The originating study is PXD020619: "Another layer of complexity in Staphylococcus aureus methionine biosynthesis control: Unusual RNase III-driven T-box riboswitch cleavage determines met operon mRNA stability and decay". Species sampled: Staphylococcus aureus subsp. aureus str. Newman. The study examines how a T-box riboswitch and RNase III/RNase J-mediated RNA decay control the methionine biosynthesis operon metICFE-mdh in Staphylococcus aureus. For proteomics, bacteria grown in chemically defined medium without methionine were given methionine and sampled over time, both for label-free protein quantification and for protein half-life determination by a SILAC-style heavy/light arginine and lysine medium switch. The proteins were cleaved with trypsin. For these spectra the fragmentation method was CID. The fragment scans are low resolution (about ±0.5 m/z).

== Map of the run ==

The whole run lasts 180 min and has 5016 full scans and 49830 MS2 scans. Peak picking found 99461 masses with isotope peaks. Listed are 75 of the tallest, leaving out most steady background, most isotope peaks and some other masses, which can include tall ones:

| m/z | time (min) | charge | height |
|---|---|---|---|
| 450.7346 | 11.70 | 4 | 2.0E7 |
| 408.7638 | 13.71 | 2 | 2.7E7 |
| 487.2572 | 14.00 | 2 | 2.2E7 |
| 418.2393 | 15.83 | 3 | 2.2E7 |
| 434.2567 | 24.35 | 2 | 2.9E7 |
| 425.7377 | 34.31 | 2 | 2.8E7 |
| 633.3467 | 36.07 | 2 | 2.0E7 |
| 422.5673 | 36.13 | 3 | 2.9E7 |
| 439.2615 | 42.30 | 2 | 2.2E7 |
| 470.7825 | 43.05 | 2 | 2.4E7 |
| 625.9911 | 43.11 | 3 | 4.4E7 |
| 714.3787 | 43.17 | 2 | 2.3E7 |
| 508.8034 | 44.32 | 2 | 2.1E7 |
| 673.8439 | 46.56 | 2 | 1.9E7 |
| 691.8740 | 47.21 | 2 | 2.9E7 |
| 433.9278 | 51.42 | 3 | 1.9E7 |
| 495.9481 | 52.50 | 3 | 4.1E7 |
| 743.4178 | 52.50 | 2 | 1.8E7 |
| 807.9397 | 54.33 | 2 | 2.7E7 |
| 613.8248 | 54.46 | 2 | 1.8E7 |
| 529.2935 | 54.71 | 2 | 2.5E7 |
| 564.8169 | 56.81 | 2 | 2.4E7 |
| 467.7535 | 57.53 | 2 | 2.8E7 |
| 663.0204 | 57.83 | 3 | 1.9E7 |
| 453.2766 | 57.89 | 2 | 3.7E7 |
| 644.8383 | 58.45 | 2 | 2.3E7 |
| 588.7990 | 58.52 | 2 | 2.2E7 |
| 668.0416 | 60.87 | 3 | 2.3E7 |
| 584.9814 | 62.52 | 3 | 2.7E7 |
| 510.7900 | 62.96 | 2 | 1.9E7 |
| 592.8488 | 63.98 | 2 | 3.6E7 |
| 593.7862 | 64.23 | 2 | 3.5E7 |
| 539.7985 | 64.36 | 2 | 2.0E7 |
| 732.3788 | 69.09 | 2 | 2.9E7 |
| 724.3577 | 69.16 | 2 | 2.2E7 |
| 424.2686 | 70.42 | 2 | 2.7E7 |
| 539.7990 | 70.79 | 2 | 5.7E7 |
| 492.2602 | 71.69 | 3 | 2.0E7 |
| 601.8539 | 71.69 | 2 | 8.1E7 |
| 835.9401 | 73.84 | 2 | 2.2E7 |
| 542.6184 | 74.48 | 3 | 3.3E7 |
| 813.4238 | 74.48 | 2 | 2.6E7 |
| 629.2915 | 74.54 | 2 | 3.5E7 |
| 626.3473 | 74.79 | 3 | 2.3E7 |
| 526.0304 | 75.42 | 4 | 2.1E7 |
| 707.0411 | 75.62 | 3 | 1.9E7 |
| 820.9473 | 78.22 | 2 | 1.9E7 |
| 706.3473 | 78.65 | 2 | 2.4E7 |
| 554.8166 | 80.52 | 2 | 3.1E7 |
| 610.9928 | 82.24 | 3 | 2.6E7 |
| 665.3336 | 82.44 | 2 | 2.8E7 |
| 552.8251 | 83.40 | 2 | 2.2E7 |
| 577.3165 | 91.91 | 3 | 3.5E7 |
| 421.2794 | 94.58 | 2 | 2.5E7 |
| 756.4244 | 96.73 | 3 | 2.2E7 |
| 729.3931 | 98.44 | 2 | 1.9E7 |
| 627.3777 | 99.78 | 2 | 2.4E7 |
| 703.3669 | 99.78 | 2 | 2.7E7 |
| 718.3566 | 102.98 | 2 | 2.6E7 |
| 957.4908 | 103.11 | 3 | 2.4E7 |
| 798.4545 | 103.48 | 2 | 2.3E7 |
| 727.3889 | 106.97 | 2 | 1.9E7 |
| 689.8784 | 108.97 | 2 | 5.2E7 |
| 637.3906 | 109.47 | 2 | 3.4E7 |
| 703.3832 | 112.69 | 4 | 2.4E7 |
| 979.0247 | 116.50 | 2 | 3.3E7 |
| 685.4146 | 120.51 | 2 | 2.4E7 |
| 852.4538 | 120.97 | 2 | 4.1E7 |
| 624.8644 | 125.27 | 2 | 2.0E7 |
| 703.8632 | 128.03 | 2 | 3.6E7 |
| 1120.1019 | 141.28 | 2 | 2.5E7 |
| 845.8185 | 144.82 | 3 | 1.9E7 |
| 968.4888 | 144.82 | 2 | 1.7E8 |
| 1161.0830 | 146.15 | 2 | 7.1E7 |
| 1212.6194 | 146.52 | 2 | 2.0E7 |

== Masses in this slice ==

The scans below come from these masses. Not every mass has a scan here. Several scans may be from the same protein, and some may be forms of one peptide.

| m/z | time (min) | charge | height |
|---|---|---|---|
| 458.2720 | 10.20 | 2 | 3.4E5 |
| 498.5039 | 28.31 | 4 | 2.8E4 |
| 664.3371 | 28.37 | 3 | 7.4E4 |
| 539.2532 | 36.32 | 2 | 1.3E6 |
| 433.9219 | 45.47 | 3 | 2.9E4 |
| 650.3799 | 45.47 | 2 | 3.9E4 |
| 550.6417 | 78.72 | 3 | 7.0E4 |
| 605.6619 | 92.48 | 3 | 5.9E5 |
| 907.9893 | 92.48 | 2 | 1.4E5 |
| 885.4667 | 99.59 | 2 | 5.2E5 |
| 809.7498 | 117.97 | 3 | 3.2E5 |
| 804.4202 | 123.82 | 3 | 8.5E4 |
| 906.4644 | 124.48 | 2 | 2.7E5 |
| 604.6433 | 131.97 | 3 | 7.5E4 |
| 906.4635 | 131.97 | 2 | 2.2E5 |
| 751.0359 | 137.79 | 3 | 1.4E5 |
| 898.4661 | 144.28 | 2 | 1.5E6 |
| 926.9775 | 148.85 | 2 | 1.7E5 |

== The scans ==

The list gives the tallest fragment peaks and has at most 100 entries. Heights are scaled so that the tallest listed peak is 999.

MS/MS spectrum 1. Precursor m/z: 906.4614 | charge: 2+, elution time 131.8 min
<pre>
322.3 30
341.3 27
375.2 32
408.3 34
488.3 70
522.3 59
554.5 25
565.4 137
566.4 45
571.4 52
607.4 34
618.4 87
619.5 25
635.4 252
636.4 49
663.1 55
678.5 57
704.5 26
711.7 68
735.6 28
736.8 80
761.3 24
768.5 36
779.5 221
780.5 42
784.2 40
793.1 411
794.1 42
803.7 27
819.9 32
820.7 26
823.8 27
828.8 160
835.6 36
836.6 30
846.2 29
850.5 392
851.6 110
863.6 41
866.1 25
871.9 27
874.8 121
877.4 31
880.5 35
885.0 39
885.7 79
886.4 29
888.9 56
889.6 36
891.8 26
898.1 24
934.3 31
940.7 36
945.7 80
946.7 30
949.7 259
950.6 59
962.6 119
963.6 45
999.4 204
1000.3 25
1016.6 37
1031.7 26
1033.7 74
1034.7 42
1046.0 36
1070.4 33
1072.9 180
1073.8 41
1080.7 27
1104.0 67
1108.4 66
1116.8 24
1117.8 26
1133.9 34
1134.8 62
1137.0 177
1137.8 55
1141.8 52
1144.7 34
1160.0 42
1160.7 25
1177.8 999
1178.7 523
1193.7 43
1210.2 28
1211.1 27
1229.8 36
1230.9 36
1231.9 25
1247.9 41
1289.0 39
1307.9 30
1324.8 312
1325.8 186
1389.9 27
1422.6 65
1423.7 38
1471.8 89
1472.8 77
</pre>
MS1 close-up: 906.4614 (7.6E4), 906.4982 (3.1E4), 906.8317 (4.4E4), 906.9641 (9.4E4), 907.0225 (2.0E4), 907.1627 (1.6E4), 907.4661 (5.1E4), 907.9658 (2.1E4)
Assignments: {"y10": 1177.8, "y10 iso1": 1178.7, "y13++": 793.1, "y7": 850.5, "y11": 1324.8, "y8": 949.7, "b5": 635.4, "y6": 779.5, "y11 iso1": 1325.8, "y4": 565.4, "b8": 962.6, "y7 iso1": 851.6, "y12": 1471.8, "b5-NH3": 618.4, "y12++": 736.8, "b8-NH3": 945.7, "b9": 1033.7, "b4": 488.3, "b10": 1134.8, "y8 iso1": 950.6, "y5": 678.5, "b5 iso1": 636.4, "y4 iso1": 566.4, "b8 iso1": 963.6, "y6 iso1": 780.5, "b9 iso1": 1034.7, "b7": 863.6, "b9-NH3": 1016.6, "b11-H2O": 1229.8, "a5": 607.4, "y2": 322.3, "b8-NH3 iso1": 946.7, "b3": 341.3, "y9": 1080.7, "a6": 704.5, "b5-NH3 iso1": 619.5, "b10-H2O": 1116.8}
Possible peptides:
* LNIM(+15.99)FPMVATINEFR	99%
Protein: Phosphoenolpyruvate-protein phosphotransferase (ptsI, P51183)

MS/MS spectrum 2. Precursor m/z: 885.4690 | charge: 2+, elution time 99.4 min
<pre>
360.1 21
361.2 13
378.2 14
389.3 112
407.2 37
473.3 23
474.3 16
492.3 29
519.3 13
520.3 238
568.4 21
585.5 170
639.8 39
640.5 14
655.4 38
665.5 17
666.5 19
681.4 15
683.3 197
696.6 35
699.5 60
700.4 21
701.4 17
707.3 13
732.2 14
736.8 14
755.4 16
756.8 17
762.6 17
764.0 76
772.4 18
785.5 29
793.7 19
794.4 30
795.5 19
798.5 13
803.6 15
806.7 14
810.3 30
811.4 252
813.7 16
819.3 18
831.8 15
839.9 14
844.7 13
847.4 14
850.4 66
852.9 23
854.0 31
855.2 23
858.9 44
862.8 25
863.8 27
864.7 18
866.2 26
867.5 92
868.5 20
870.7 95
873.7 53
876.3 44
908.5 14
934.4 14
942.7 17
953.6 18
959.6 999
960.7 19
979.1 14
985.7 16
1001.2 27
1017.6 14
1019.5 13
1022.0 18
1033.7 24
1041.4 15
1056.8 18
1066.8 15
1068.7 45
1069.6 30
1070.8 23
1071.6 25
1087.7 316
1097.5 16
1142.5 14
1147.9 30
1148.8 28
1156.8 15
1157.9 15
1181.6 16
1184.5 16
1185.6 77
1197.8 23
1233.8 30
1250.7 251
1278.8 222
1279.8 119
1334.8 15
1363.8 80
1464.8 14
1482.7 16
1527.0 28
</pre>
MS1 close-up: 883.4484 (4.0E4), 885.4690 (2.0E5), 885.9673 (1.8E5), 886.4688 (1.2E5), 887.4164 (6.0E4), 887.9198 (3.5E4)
Assignments: {"y8": 959.6, "y9": 1087.7, "b6": 811.4, "y10": 1250.7, "b4": 520.3, "b5": 683.3, "y5": 585.5, "b3-H2O": 389.3, "y11": 1363.8, "b9": 1185.6, "y12++": 764.0, "y6": 699.5, "a5": 655.4, "b3": 407.2, "b6-NH3": 794.4, "y10-NH3": 1233.8, "a4": 492.3, "y12": 1527.0, "b8": 1071.6, "y6 iso1": 700.4, "y5-NH3": 568.4, "b6-NH3 iso1": 795.5, "y8 iso1": 960.7}
Possible peptides:
* (+57.02)-VSYLYQPYNPSILR	70%
* something unlisted	30%
Protein: Phosphoenolpyruvate-protein phosphotransferase (ptsI, P51183), if the peptide is right

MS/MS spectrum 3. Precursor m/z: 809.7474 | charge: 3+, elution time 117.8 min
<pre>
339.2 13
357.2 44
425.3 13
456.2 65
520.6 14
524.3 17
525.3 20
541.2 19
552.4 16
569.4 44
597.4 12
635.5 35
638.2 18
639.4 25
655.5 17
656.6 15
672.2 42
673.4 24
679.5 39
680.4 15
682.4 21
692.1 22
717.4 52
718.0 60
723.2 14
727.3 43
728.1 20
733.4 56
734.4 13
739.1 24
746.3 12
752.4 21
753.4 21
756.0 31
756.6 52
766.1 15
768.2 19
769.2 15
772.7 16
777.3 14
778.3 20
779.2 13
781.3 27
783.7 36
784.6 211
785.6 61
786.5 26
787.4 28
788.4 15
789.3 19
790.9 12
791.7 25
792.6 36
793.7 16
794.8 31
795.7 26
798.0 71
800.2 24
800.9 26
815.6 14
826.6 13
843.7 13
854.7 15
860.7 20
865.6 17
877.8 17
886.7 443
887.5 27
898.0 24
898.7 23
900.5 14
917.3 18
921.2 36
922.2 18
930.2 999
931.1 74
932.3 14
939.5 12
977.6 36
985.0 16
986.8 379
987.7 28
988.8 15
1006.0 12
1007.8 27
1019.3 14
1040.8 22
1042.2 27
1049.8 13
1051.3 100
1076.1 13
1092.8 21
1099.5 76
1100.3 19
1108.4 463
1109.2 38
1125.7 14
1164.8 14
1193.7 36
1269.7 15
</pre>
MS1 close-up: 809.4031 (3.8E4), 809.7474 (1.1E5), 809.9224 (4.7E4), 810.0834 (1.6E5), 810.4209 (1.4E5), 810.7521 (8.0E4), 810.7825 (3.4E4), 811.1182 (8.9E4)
Assignments: {"y18++": 930.2, "y21++": 1108.4, "y17++": 886.7, "y19++": 986.8, "y15++": 784.6, "y20++": 1051.3, "b4": 456.2, "b5": 569.4, "y6": 679.5, "y11++": 635.5, "y14++": 756.0, "b6-NH3": 639.4, "y12++": 692.1, "b21++": 1092.8, "y6 iso1": 680.4}
Possible peptides:
* VINELSFGGGAINDTLM(+15.99)HLANPK	99%
Protein: Aldehyde dehydrogenase (NWMN_1858, A0A0H3KDU5)

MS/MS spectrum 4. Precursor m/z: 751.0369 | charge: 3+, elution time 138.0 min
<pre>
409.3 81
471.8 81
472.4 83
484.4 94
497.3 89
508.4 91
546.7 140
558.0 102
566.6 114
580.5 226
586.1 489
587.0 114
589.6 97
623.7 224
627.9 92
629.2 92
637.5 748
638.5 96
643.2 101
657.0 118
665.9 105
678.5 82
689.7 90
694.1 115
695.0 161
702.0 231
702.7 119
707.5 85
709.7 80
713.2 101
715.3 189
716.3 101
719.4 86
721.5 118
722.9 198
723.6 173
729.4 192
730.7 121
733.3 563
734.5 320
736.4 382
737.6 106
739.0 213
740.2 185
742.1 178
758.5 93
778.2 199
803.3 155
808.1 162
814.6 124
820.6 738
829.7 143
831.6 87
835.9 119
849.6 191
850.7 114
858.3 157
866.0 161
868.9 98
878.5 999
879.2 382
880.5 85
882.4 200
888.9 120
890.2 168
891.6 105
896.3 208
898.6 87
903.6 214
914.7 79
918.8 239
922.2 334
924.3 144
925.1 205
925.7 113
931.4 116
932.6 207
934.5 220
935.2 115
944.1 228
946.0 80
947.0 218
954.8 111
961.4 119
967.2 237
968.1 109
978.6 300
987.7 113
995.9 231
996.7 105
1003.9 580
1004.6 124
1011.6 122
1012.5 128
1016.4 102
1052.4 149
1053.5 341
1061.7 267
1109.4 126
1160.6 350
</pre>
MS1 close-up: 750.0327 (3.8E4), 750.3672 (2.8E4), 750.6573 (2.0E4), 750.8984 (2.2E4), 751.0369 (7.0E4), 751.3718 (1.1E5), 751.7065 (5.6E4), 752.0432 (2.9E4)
Assignments: {"y5": 637.5, "b17++": 1003.9, "y6": 736.4, "b10": 1160.6, "b16++": 922.2, "y8": 978.6, "b12++": 702.0, "y7": 849.6, "b14++": 808.1, "y17++": 1012.5, "y7 iso1": 850.7, "y6 iso1": 737.6, "y5 iso1": 638.5, "b13++": 758.5, "y3": 409.3, "y16-H2O++": 946.0}
Possible peptides:
* (+57.02)-AVDC(+57.02)ATQEEVIELVNNYVK	65%
* something unlisted	35%
Protein: Phosphoenolpyruvate-protein phosphotransferase (ptsI, P51183), if the peptide is right

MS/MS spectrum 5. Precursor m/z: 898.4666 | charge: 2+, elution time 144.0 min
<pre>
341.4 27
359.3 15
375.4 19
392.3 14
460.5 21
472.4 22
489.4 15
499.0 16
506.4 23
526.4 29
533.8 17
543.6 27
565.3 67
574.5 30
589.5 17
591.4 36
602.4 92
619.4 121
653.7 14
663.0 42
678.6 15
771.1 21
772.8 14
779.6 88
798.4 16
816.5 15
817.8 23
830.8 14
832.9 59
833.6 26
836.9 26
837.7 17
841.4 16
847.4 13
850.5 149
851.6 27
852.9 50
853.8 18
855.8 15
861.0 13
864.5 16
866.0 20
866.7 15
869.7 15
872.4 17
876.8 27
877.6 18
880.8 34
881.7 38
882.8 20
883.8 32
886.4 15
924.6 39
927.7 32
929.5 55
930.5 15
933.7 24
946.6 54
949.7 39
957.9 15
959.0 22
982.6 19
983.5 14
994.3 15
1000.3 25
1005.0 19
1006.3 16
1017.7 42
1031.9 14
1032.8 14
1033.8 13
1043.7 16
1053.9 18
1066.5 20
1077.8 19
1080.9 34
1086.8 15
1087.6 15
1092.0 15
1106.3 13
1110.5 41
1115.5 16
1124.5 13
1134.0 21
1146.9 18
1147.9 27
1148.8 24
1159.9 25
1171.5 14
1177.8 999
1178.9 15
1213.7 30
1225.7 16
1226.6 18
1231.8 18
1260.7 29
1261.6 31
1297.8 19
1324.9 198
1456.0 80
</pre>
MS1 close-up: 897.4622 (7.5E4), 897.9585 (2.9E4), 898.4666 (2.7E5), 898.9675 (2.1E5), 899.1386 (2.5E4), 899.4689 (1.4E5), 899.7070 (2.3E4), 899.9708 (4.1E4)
Against scan 1, this peptide measures about 15.99 Da lighter. The peaks in common include scan 1's b3, y4, y6, y7, y8, y9, y10 and y11. Shifted by that mass: scan 1's b4 to 472.4, b5 to 619.4, b8 to 946.6, b9 to 1017.7, y12 to 1456.0.
Assignments: {"y10": 1177.8, "y11": 1324.9, "y7": 850.5, "b5": 619.4, "b5-NH3": 602.4, "y6": 779.6, "y12": 1456.0, "y4": 565.3, "b8-NH3": 929.5, "b8": 946.6, "b9": 1017.7, "y11++": 663.0, "y8": 949.7, "a5": 591.4, "y9": 1080.9, "b11-H2O": 1213.7, "y7 iso1": 851.6, "b3": 341.4, "b4": 472.4, "y10 iso1": 1178.9, "b8-NH3 iso1": 930.5}
Possible peptides:
* LNIMFPMVATINEFR	99%
Protein: Phosphoenolpyruvate-protein phosphotransferase (ptsI, P51183)

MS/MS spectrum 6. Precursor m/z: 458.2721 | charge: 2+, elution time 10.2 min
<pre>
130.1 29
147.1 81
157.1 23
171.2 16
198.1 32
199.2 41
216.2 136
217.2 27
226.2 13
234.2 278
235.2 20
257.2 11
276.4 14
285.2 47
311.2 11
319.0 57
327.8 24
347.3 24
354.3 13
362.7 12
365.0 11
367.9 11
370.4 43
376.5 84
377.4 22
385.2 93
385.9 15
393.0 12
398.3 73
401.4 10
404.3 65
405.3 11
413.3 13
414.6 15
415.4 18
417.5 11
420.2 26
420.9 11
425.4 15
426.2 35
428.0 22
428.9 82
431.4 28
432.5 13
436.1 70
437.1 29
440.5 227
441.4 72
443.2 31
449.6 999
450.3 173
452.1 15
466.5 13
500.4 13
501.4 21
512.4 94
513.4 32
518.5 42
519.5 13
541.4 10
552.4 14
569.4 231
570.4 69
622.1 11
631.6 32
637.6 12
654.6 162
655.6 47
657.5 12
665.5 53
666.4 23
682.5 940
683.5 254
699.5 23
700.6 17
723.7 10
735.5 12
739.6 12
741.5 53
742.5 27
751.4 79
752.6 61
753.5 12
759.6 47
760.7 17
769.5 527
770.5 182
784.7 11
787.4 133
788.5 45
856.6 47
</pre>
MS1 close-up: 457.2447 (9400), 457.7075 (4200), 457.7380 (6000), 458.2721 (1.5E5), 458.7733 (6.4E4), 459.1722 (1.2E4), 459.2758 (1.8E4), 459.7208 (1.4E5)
Assignments: {"precursor-H2O++": 449.6, "b6": 682.5, "b7": 769.5, "y2": 234.2, "b6 iso1": 683.5, "b5": 569.4, "b7 iso1": 770.5, "y2-H2O": 216.2, "b4": 512.4, "b7++": 385.2, "y1": 147.1, "b7-H2O": 751.4, "b3": 398.3, "b5 iso1": 570.4, "y4": 404.3, "b6-NH3": 665.5, "b2": 285.2, "y7": 759.6, "a3": 370.4, "y5": 518.5, "b4 iso1": 513.4, "y1-NH3": 130.1, "y3": 347.3, "b6-NH3 iso1": 666.4, "y5-NH3": 501.4, "y7 iso1": 760.7, "y5 iso1": 519.5, "y4 iso1": 405.3}
Possible peptides:
* RQINGLSK	99%
Protein: Phosphoenolpyruvate-protein phosphotransferase (ptsI, P51183)

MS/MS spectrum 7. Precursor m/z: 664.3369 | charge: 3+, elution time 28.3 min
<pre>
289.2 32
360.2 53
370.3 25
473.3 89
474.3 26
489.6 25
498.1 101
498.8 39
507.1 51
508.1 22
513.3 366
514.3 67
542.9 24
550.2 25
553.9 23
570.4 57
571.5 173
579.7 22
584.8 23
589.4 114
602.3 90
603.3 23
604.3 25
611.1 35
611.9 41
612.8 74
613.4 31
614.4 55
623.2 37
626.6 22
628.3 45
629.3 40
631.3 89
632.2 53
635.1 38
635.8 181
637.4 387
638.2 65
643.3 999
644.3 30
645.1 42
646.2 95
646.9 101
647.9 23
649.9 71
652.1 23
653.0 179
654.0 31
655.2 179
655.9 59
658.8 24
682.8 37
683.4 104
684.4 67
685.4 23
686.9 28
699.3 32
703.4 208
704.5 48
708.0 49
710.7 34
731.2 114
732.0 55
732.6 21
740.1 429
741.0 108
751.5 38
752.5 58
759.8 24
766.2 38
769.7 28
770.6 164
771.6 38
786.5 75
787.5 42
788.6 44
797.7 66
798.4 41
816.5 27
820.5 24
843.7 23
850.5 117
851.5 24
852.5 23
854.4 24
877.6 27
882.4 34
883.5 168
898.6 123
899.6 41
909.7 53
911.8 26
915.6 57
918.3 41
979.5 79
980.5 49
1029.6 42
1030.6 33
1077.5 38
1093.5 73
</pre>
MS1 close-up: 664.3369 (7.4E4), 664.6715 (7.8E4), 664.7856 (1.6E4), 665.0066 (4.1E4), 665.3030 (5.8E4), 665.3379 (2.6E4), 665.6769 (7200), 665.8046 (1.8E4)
Assignments: {"y13++": 740.1, "b4": 513.3, "y6": 703.4, "b11-H2O++": 635.8, "y11++": 655.2, "b10++": 571.5, "b7": 770.6, "b8": 898.6, "y7": 850.5, "b6": 683.4, "b9-H2O++": 498.1, "y5": 602.3, "y4": 473.3, "y8": 979.5, "y9": 1093.5, "b4 iso1": 514.3, "y3": 360.2, "y8 iso1": 980.5, "y6 iso1": 704.5, "b8 iso1": 899.6, "b7 iso1": 771.6, "y2": 289.2, "y4 iso1": 474.3, "a3": 370.3, "y7 iso1": 851.5, "y5 iso1": 603.3}
Possible peptides:
* RQIN(+0.98)GLSKNEM(+15.99)TELANR	98%
Protein: Phosphoenolpyruvate-protein phosphotransferase (ptsI, P51183)

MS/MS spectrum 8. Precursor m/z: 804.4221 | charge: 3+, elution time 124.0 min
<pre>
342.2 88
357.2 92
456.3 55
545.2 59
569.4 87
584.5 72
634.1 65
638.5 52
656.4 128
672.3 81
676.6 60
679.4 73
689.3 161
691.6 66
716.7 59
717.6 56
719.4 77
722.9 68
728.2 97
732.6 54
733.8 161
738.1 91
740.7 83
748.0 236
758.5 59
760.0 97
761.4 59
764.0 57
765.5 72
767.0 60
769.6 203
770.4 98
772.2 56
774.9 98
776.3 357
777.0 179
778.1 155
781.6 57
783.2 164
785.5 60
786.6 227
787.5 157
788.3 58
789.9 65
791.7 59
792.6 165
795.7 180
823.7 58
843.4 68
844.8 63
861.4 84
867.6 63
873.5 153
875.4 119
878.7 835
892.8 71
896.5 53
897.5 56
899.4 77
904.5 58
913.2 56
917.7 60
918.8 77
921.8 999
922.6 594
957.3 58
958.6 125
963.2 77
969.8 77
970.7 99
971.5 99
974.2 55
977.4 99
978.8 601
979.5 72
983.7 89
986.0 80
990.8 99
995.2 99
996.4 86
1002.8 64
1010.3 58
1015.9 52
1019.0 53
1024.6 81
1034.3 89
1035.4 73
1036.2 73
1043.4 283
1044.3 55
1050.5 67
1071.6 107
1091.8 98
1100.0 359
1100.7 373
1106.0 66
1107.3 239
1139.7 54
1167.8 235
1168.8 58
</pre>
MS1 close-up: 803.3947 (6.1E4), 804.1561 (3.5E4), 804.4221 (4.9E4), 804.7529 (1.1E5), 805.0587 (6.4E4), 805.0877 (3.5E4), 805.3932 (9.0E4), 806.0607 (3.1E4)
Relative to scan 3, this peptide measures about 15.98 Da lighter. Shared peaks include that scan's b4, b5 and y6. Moved by the same mass, divided by the ion's charge: scan 3's y14++ to 748.0, y15++ to 776.3, y17++ to 878.7, y18++ to 921.8, y19++ to 978.8.
Assignments: {"y18++": 921.8, "y17++": 878.7, "y19++": 978.8, "y21++": 1100.0, "y15++": 776.3, "y20++": 1043.4, "y14++": 748.0, "b6": 656.4, "b5": 569.4, "y9": 1024.6, "y13++": 719.4, "y6": 679.4, "b7-H2O": 785.5, "b4": 456.3, "y10": 1139.7}
Possible peptides:
* VINELSFGGGAINDTLMHLANPK	99%
Protein: Aldehyde dehydrogenase (NWMN_1858, A0A0H3KDU5)

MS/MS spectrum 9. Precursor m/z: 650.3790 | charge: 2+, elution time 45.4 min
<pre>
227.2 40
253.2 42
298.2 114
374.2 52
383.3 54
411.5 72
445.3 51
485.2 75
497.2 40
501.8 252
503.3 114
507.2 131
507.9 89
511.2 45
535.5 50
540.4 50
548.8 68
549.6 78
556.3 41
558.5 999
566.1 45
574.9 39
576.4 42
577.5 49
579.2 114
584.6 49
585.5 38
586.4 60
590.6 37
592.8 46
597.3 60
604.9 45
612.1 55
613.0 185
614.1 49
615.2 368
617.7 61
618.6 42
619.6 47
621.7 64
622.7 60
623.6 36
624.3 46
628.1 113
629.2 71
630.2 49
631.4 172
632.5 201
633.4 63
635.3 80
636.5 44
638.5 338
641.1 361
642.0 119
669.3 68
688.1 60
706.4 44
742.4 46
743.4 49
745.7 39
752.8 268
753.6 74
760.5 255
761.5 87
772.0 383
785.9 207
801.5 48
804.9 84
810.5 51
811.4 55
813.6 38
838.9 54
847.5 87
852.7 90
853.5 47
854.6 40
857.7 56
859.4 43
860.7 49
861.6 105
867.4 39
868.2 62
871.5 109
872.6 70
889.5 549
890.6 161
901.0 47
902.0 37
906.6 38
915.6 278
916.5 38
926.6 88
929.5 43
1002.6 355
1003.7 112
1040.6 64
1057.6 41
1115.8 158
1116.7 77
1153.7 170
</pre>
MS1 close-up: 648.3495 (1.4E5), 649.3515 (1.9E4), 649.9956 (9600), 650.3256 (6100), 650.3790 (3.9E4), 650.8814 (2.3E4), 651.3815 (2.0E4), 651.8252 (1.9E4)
Assignments: {"y9++": 558.5, "y7": 889.5, "y10++": 615.2, "precursor-H2O++": 641.1, "y8": 1002.6, "y6": 760.5, "y8++": 501.8, "y5": 631.4, "b10": 1153.7, "y7 iso1": 890.6, "y9": 1115.8, "y4": 503.3, "b3": 298.2, "y8 iso1": 1003.7, "y7-H2O": 871.5, "b8": 926.6, "y6 iso1": 761.5, "y9 iso1": 1116.7, "b4": 411.5, "b9": 1040.6, "a4": 383.3, "b5": 540.4, "y6-NH3": 743.4, "y6-H2O": 742.4}
Possible peptides:
* AILLEEKENLK	99%
Protein: Phosphoenolpyruvate-protein phosphotransferase (ptsI, P51183)

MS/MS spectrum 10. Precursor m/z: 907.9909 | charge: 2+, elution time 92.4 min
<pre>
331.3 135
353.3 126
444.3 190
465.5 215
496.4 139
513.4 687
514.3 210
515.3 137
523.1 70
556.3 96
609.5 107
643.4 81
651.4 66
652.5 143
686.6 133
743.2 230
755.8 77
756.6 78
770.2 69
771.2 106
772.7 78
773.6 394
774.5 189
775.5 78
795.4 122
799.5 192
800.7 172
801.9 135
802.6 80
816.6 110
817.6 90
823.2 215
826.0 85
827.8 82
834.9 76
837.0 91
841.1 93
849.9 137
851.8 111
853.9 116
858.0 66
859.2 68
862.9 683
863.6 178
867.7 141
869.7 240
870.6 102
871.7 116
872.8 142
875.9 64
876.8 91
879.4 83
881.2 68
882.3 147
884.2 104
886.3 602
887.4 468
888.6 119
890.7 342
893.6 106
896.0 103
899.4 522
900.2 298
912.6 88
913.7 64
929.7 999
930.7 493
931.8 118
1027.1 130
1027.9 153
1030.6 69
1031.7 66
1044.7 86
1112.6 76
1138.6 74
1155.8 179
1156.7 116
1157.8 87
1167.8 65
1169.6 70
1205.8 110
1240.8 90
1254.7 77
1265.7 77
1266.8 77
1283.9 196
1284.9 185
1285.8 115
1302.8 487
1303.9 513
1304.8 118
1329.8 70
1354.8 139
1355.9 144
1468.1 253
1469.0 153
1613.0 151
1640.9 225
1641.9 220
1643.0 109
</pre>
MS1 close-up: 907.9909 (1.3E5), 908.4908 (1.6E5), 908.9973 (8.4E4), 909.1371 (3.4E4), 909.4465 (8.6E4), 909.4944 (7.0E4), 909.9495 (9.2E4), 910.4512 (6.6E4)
Assignments: {"y7": 929.7, "y4": 513.4, "precursor-H2O++": 899.4, "y7 iso1": 930.7, "b10": 1302.8, "y12++": 743.2, "b13": 1640.9, "b13 iso1": 1641.9, "y13++": 823.2, "y7++": 465.5, "y4 iso1": 514.3, "y6-NH3": 799.5, "b3": 444.3, "a13": 1613.0, "y11-NH3 iso1": 1355.9, "y5-NH3": 652.5, "y11-NH3": 1354.8, "y4-NH3": 496.4, "b4": 515.3, "b2": 331.3, "y11++": 686.6, "y6": 816.6, "y7-NH3": 912.6, "y8": 1044.7, "b5": 643.4, "y8++": 523.1, "y5-H2O": 651.4, "y7-NH3 iso1": 913.7}
Possible peptides:
* (+57.02)-LC(+57.02)LAQQDIFRPQLR	90%
Protein: Phosphoenolpyruvate-protein phosphotransferase (ptsI, P51183)

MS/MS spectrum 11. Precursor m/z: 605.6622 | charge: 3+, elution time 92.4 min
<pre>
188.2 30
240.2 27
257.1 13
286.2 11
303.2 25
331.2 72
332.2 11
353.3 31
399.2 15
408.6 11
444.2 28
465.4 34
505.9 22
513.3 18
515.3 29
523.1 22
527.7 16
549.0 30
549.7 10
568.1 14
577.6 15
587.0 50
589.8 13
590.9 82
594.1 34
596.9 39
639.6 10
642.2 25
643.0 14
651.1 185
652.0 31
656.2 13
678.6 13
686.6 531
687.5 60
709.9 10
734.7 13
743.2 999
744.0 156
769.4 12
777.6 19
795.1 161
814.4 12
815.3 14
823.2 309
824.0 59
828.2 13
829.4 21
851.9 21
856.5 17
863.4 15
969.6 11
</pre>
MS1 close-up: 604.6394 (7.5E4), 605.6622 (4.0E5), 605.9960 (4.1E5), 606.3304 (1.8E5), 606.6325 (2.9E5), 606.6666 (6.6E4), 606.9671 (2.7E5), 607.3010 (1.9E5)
Same neutral mass as scan 10, in a different charge state and at about the same time. Recurring here: that scan's b2, b3, b4, y7++, y8++, y11++, y12++ and y13++.
Assignments: {"y12++": 743.2, "y11++": 686.6, "y13++": 823.2, "y10++": 651.1, "b2": 331.2, "y9++": 587.0, "y7++": 465.4, "y13+++": 549.0, "b4": 515.3, "b3": 444.2, "a2": 303.2, "y8++": 523.1}
Possible peptides:
* (+57.02)-LC(+57.02)LAQQDIFRPQLR	85%
* something unlisted	15%
Protein: Phosphoenolpyruvate-protein phosphotransferase (ptsI, P51183)

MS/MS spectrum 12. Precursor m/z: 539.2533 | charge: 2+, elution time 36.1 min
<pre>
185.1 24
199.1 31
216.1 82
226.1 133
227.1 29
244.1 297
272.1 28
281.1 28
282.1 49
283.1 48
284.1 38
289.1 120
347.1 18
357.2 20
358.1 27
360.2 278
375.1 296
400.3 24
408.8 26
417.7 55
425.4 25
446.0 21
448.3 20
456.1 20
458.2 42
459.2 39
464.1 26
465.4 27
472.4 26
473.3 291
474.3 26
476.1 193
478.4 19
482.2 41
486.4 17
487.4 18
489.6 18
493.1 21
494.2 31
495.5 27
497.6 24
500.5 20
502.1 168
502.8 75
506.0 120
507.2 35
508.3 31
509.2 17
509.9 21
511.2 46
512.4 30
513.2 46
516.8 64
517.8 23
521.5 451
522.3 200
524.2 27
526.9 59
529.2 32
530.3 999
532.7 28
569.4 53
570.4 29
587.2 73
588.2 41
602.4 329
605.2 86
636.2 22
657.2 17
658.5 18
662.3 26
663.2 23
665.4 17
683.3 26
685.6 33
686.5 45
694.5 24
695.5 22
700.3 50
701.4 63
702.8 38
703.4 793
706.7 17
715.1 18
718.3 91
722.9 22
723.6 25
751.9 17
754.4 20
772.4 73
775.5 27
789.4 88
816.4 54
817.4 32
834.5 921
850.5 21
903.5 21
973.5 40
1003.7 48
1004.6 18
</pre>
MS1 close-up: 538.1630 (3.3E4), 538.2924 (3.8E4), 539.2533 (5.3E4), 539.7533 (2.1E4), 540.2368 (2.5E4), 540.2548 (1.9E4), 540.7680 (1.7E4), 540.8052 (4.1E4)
Against scan 7, the neutral mass is about 913.50 Da lighter. The peaks in common include scan 7's y2, y3, y4, y5 and y6.
Assignments: {"precursor-H2O++": 530.3, "y7": 834.5, "y6": 703.4, "y5": 602.4, "b2": 244.1, "b3": 375.1, "y4": 473.3, "y3": 360.2, "b4": 476.1, "b2-H2O": 226.1, "y2": 289.1, "b6": 718.3, "b7": 789.4, "b5": 605.2, "a2": 216.1, "b5-H2O": 587.2, "b6-NH3": 701.4, "y7-H2O": 816.4, "b6-H2O": 700.3, "b4-H2O": 458.2, "y2-NH3": 272.1, "b3-NH3": 358.1, "y4 iso1": 474.3, "b8": 903.5, "b3-H2O": 357.2, "a3": 347.1}
Possible peptides:
* NEMTELANR	99%
Protein: Phosphoenolpyruvate-protein phosphotransferase (ptsI, P51183)

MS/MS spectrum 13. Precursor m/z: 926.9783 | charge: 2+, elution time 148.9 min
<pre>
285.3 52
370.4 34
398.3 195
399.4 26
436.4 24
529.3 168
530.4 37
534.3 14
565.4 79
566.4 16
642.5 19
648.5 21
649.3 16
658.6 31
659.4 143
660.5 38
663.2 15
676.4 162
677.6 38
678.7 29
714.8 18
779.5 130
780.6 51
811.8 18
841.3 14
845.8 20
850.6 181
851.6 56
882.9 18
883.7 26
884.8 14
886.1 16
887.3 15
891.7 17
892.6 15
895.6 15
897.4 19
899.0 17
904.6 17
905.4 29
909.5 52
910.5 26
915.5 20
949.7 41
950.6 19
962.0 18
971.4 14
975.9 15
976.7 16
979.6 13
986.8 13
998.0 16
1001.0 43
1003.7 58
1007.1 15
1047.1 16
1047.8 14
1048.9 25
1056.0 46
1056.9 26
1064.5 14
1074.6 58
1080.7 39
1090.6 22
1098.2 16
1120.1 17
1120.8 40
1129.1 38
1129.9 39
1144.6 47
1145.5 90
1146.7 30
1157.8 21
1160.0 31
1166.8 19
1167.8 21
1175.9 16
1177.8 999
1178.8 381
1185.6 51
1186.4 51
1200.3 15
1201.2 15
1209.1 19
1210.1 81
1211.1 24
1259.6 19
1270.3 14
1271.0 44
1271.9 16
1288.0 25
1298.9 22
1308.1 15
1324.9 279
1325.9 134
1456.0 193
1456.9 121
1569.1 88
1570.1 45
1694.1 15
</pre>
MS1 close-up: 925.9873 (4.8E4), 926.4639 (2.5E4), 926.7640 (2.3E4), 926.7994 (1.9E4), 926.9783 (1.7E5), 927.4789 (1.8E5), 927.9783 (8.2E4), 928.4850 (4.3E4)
Compared with scan 5, this peptide measures about 57.02 Da heavier. Recurring here: scan 5's y4, y6, y7, y8, y9, y10, y11 and y12. Shifted by that mass: that scan's b3 to 398.3, b4 to 529.3, b5 to 676.4, b8 to 1003.7, b9 to 1074.6.
Assignments: {"y10": 1177.8, "y10 iso1": 1178.8, "y11": 1324.9, "b3": 398.3, "y12": 1456.0, "y7": 850.6, "b4": 529.3, "b5": 676.4, "b5-NH3": 659.4, "y11 iso1": 1325.9, "y6": 779.5, "y12 iso1": 1456.9, "y13": 1569.1, "y4": 565.4, "b8": 1003.7, "b9": 1074.6, "y7 iso1": 851.6, "b2": 285.3, "y6 iso1": 780.6, "y13 iso1": 1570.1, "y8": 949.7, "y9": 1080.7, "b5 iso1": 677.6, "b4 iso1": 530.4, "a3": 370.4, "b5-H2O": 658.6, "b3 iso1": 399.4, "b10-H2O": 1157.8, "a5": 648.5, "y8 iso1": 950.6, "y4 iso1": 566.4}
Possible peptides:
* (+57.02)-LNIMFPMVATINEFR	70%
* something unlisted	30%
Protein: Phosphoenolpyruvate-protein phosphotransferase (ptsI, P51183), if the peptide is right

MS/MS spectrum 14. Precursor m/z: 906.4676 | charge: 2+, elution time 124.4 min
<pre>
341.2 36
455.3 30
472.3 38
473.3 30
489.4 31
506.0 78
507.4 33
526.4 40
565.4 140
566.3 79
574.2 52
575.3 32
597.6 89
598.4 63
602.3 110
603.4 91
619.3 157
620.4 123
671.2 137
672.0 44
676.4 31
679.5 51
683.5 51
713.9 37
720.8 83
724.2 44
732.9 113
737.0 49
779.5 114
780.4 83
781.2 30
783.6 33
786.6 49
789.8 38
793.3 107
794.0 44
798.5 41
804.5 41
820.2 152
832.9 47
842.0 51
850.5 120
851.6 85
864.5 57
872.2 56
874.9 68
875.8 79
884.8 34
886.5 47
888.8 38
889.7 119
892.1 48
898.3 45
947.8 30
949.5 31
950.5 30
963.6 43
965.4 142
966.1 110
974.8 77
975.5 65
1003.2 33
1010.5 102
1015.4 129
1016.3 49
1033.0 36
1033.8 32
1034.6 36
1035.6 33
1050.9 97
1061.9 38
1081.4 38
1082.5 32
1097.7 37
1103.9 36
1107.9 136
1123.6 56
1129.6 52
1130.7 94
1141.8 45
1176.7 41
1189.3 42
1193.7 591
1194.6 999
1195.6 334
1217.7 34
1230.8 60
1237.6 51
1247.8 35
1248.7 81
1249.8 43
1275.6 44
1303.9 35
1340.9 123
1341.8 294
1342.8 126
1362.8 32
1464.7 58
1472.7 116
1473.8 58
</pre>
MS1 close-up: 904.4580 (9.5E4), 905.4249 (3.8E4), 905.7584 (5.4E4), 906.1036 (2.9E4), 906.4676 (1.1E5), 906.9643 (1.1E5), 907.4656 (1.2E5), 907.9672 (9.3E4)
The same precursor as scan 1, but 7 min earlier. A modification may sit on another residue here, which would move the fragments between the two sites. Shared peaks include that scan's b3, y4, y6 and y7.
Assignments: {"y10": 1193.7, "b5": 619.3, "y4": 565.4, "y11++": 671.2, "y11": 1340.9, "y7": 850.5, "b13-H2O": 1472.7, "y6": 779.5, "b5-NH3": 602.3, "y10++": 597.6, "y7 iso1": 851.6, "b11-NH3": 1230.8, "y10-NH3": 1176.7, "b4": 472.3, "b3": 341.2, "b11": 1247.8, "b4-NH3": 455.3}
Possible peptides:
* LNIMFPM(+15.99)VATINEFR	95%
Protein: Phosphoenolpyruvate-protein phosphotransferase (ptsI, P51183)

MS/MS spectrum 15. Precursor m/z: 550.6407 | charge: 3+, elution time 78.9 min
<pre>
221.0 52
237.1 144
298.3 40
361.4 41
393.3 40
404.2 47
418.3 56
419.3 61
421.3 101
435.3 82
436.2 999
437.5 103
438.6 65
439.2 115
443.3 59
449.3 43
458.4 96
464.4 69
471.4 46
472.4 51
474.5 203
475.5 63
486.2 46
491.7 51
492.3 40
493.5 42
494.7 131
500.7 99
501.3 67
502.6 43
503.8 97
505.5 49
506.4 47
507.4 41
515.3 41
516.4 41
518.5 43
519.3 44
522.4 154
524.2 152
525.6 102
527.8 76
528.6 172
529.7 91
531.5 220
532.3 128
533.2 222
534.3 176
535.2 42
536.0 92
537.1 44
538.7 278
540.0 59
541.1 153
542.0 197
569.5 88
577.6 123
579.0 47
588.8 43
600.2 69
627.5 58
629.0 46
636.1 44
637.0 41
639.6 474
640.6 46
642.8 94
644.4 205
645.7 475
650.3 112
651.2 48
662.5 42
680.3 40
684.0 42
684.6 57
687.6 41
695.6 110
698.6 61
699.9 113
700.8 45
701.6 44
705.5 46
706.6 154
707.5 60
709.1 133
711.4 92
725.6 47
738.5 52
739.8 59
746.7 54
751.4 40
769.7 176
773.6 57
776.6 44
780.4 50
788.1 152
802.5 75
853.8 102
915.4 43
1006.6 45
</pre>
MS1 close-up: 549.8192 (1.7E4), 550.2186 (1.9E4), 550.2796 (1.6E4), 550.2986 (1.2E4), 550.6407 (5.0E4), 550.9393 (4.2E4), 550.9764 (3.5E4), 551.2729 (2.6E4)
Assignments: {"b12++": 645.7, "y5": 531.5, "y6": 644.4, "y4": 474.5, "b8++": 439.2, "b9++": 503.8, "y4 iso1": 475.5, "y7": 773.6, "b6": 705.5, "b4": 471.4, "b9": 1006.6, "b7": 776.6, "y3": 361.4}
Possible peptides:
* NKVEAYATEIGITLK	99%
Protein: Aldehyde dehydrogenase (NWMN_1858, A0A0H3KDU5)

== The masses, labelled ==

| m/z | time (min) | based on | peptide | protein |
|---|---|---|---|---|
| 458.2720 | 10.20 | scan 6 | RQINGLSK | ptsI |
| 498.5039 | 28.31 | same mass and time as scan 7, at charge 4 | RQIN(+0.98)GLSKNEM(+15.99)TELANR | ptsI |
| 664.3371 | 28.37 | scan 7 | RQIN(+0.98)GLSKNEM(+15.99)TELANR | ptsI |
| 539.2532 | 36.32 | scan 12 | NEMTELANR | ptsI |
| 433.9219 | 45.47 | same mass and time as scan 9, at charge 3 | AILLEEKENLK | ptsI |
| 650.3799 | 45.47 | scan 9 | AILLEEKENLK | ptsI |
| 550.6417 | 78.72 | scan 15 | NKVEAYATEIGITLK | Aldehyde dehydrogenase (A0A0H3KDU5) |
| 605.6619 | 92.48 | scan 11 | (+57.02)-LC(+57.02)LAQQDIFRPQLR | ptsI |
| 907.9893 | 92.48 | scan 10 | (+57.02)-LC(+57.02)LAQQDIFRPQLR | ptsI |
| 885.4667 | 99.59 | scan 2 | (+57.02)-VSYLYQPYNPSILR (uncertain) | ptsI, if the peptide is right |
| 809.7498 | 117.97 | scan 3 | VINELSFGGGAINDTLM(+15.99)HLANPK | Aldehyde dehydrogenase (A0A0H3KDU5) |
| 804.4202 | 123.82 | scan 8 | VINELSFGGGAINDTLMHLANPK | Aldehyde dehydrogenase (A0A0H3KDU5) |
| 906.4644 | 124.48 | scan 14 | LNIMFPM(+15.99)VATINEFR | ptsI |
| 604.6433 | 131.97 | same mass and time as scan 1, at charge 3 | LNIM(+15.99)FPMVATINEFR | ptsI |
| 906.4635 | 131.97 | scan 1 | LNIM(+15.99)FPMVATINEFR | ptsI |
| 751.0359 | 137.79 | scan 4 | (+57.02)-AVDC(+57.02)ATQEEVIELVNNYVK (uncertain) | ptsI, if the peptide is right |
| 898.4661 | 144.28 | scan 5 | LNIMFPMVATINEFR | ptsI |
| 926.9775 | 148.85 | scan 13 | (+57.02)-LNIMFPMVATINEFR (uncertain) | ptsI, if the peptide is right |

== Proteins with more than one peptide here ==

- Scans 1, 5, 6, 7, 9, 10, 11, 12 and 14: 6 peptides of Phosphoenolpyruvate-protein phosphotransferase (ptsI, P51183). These scans cover residues 364-377, 388-402, 406-416 and 537-553 of its 572 residues. Scans 2, 4 and 13 may belong here too.
- Scans 3, 8 and 15: 2 peptides of Aldehyde dehydrogenase (NWMN_1858, A0A0H3KDU5). These scans cover residues 55-69 and 379-401 of its 459 residues.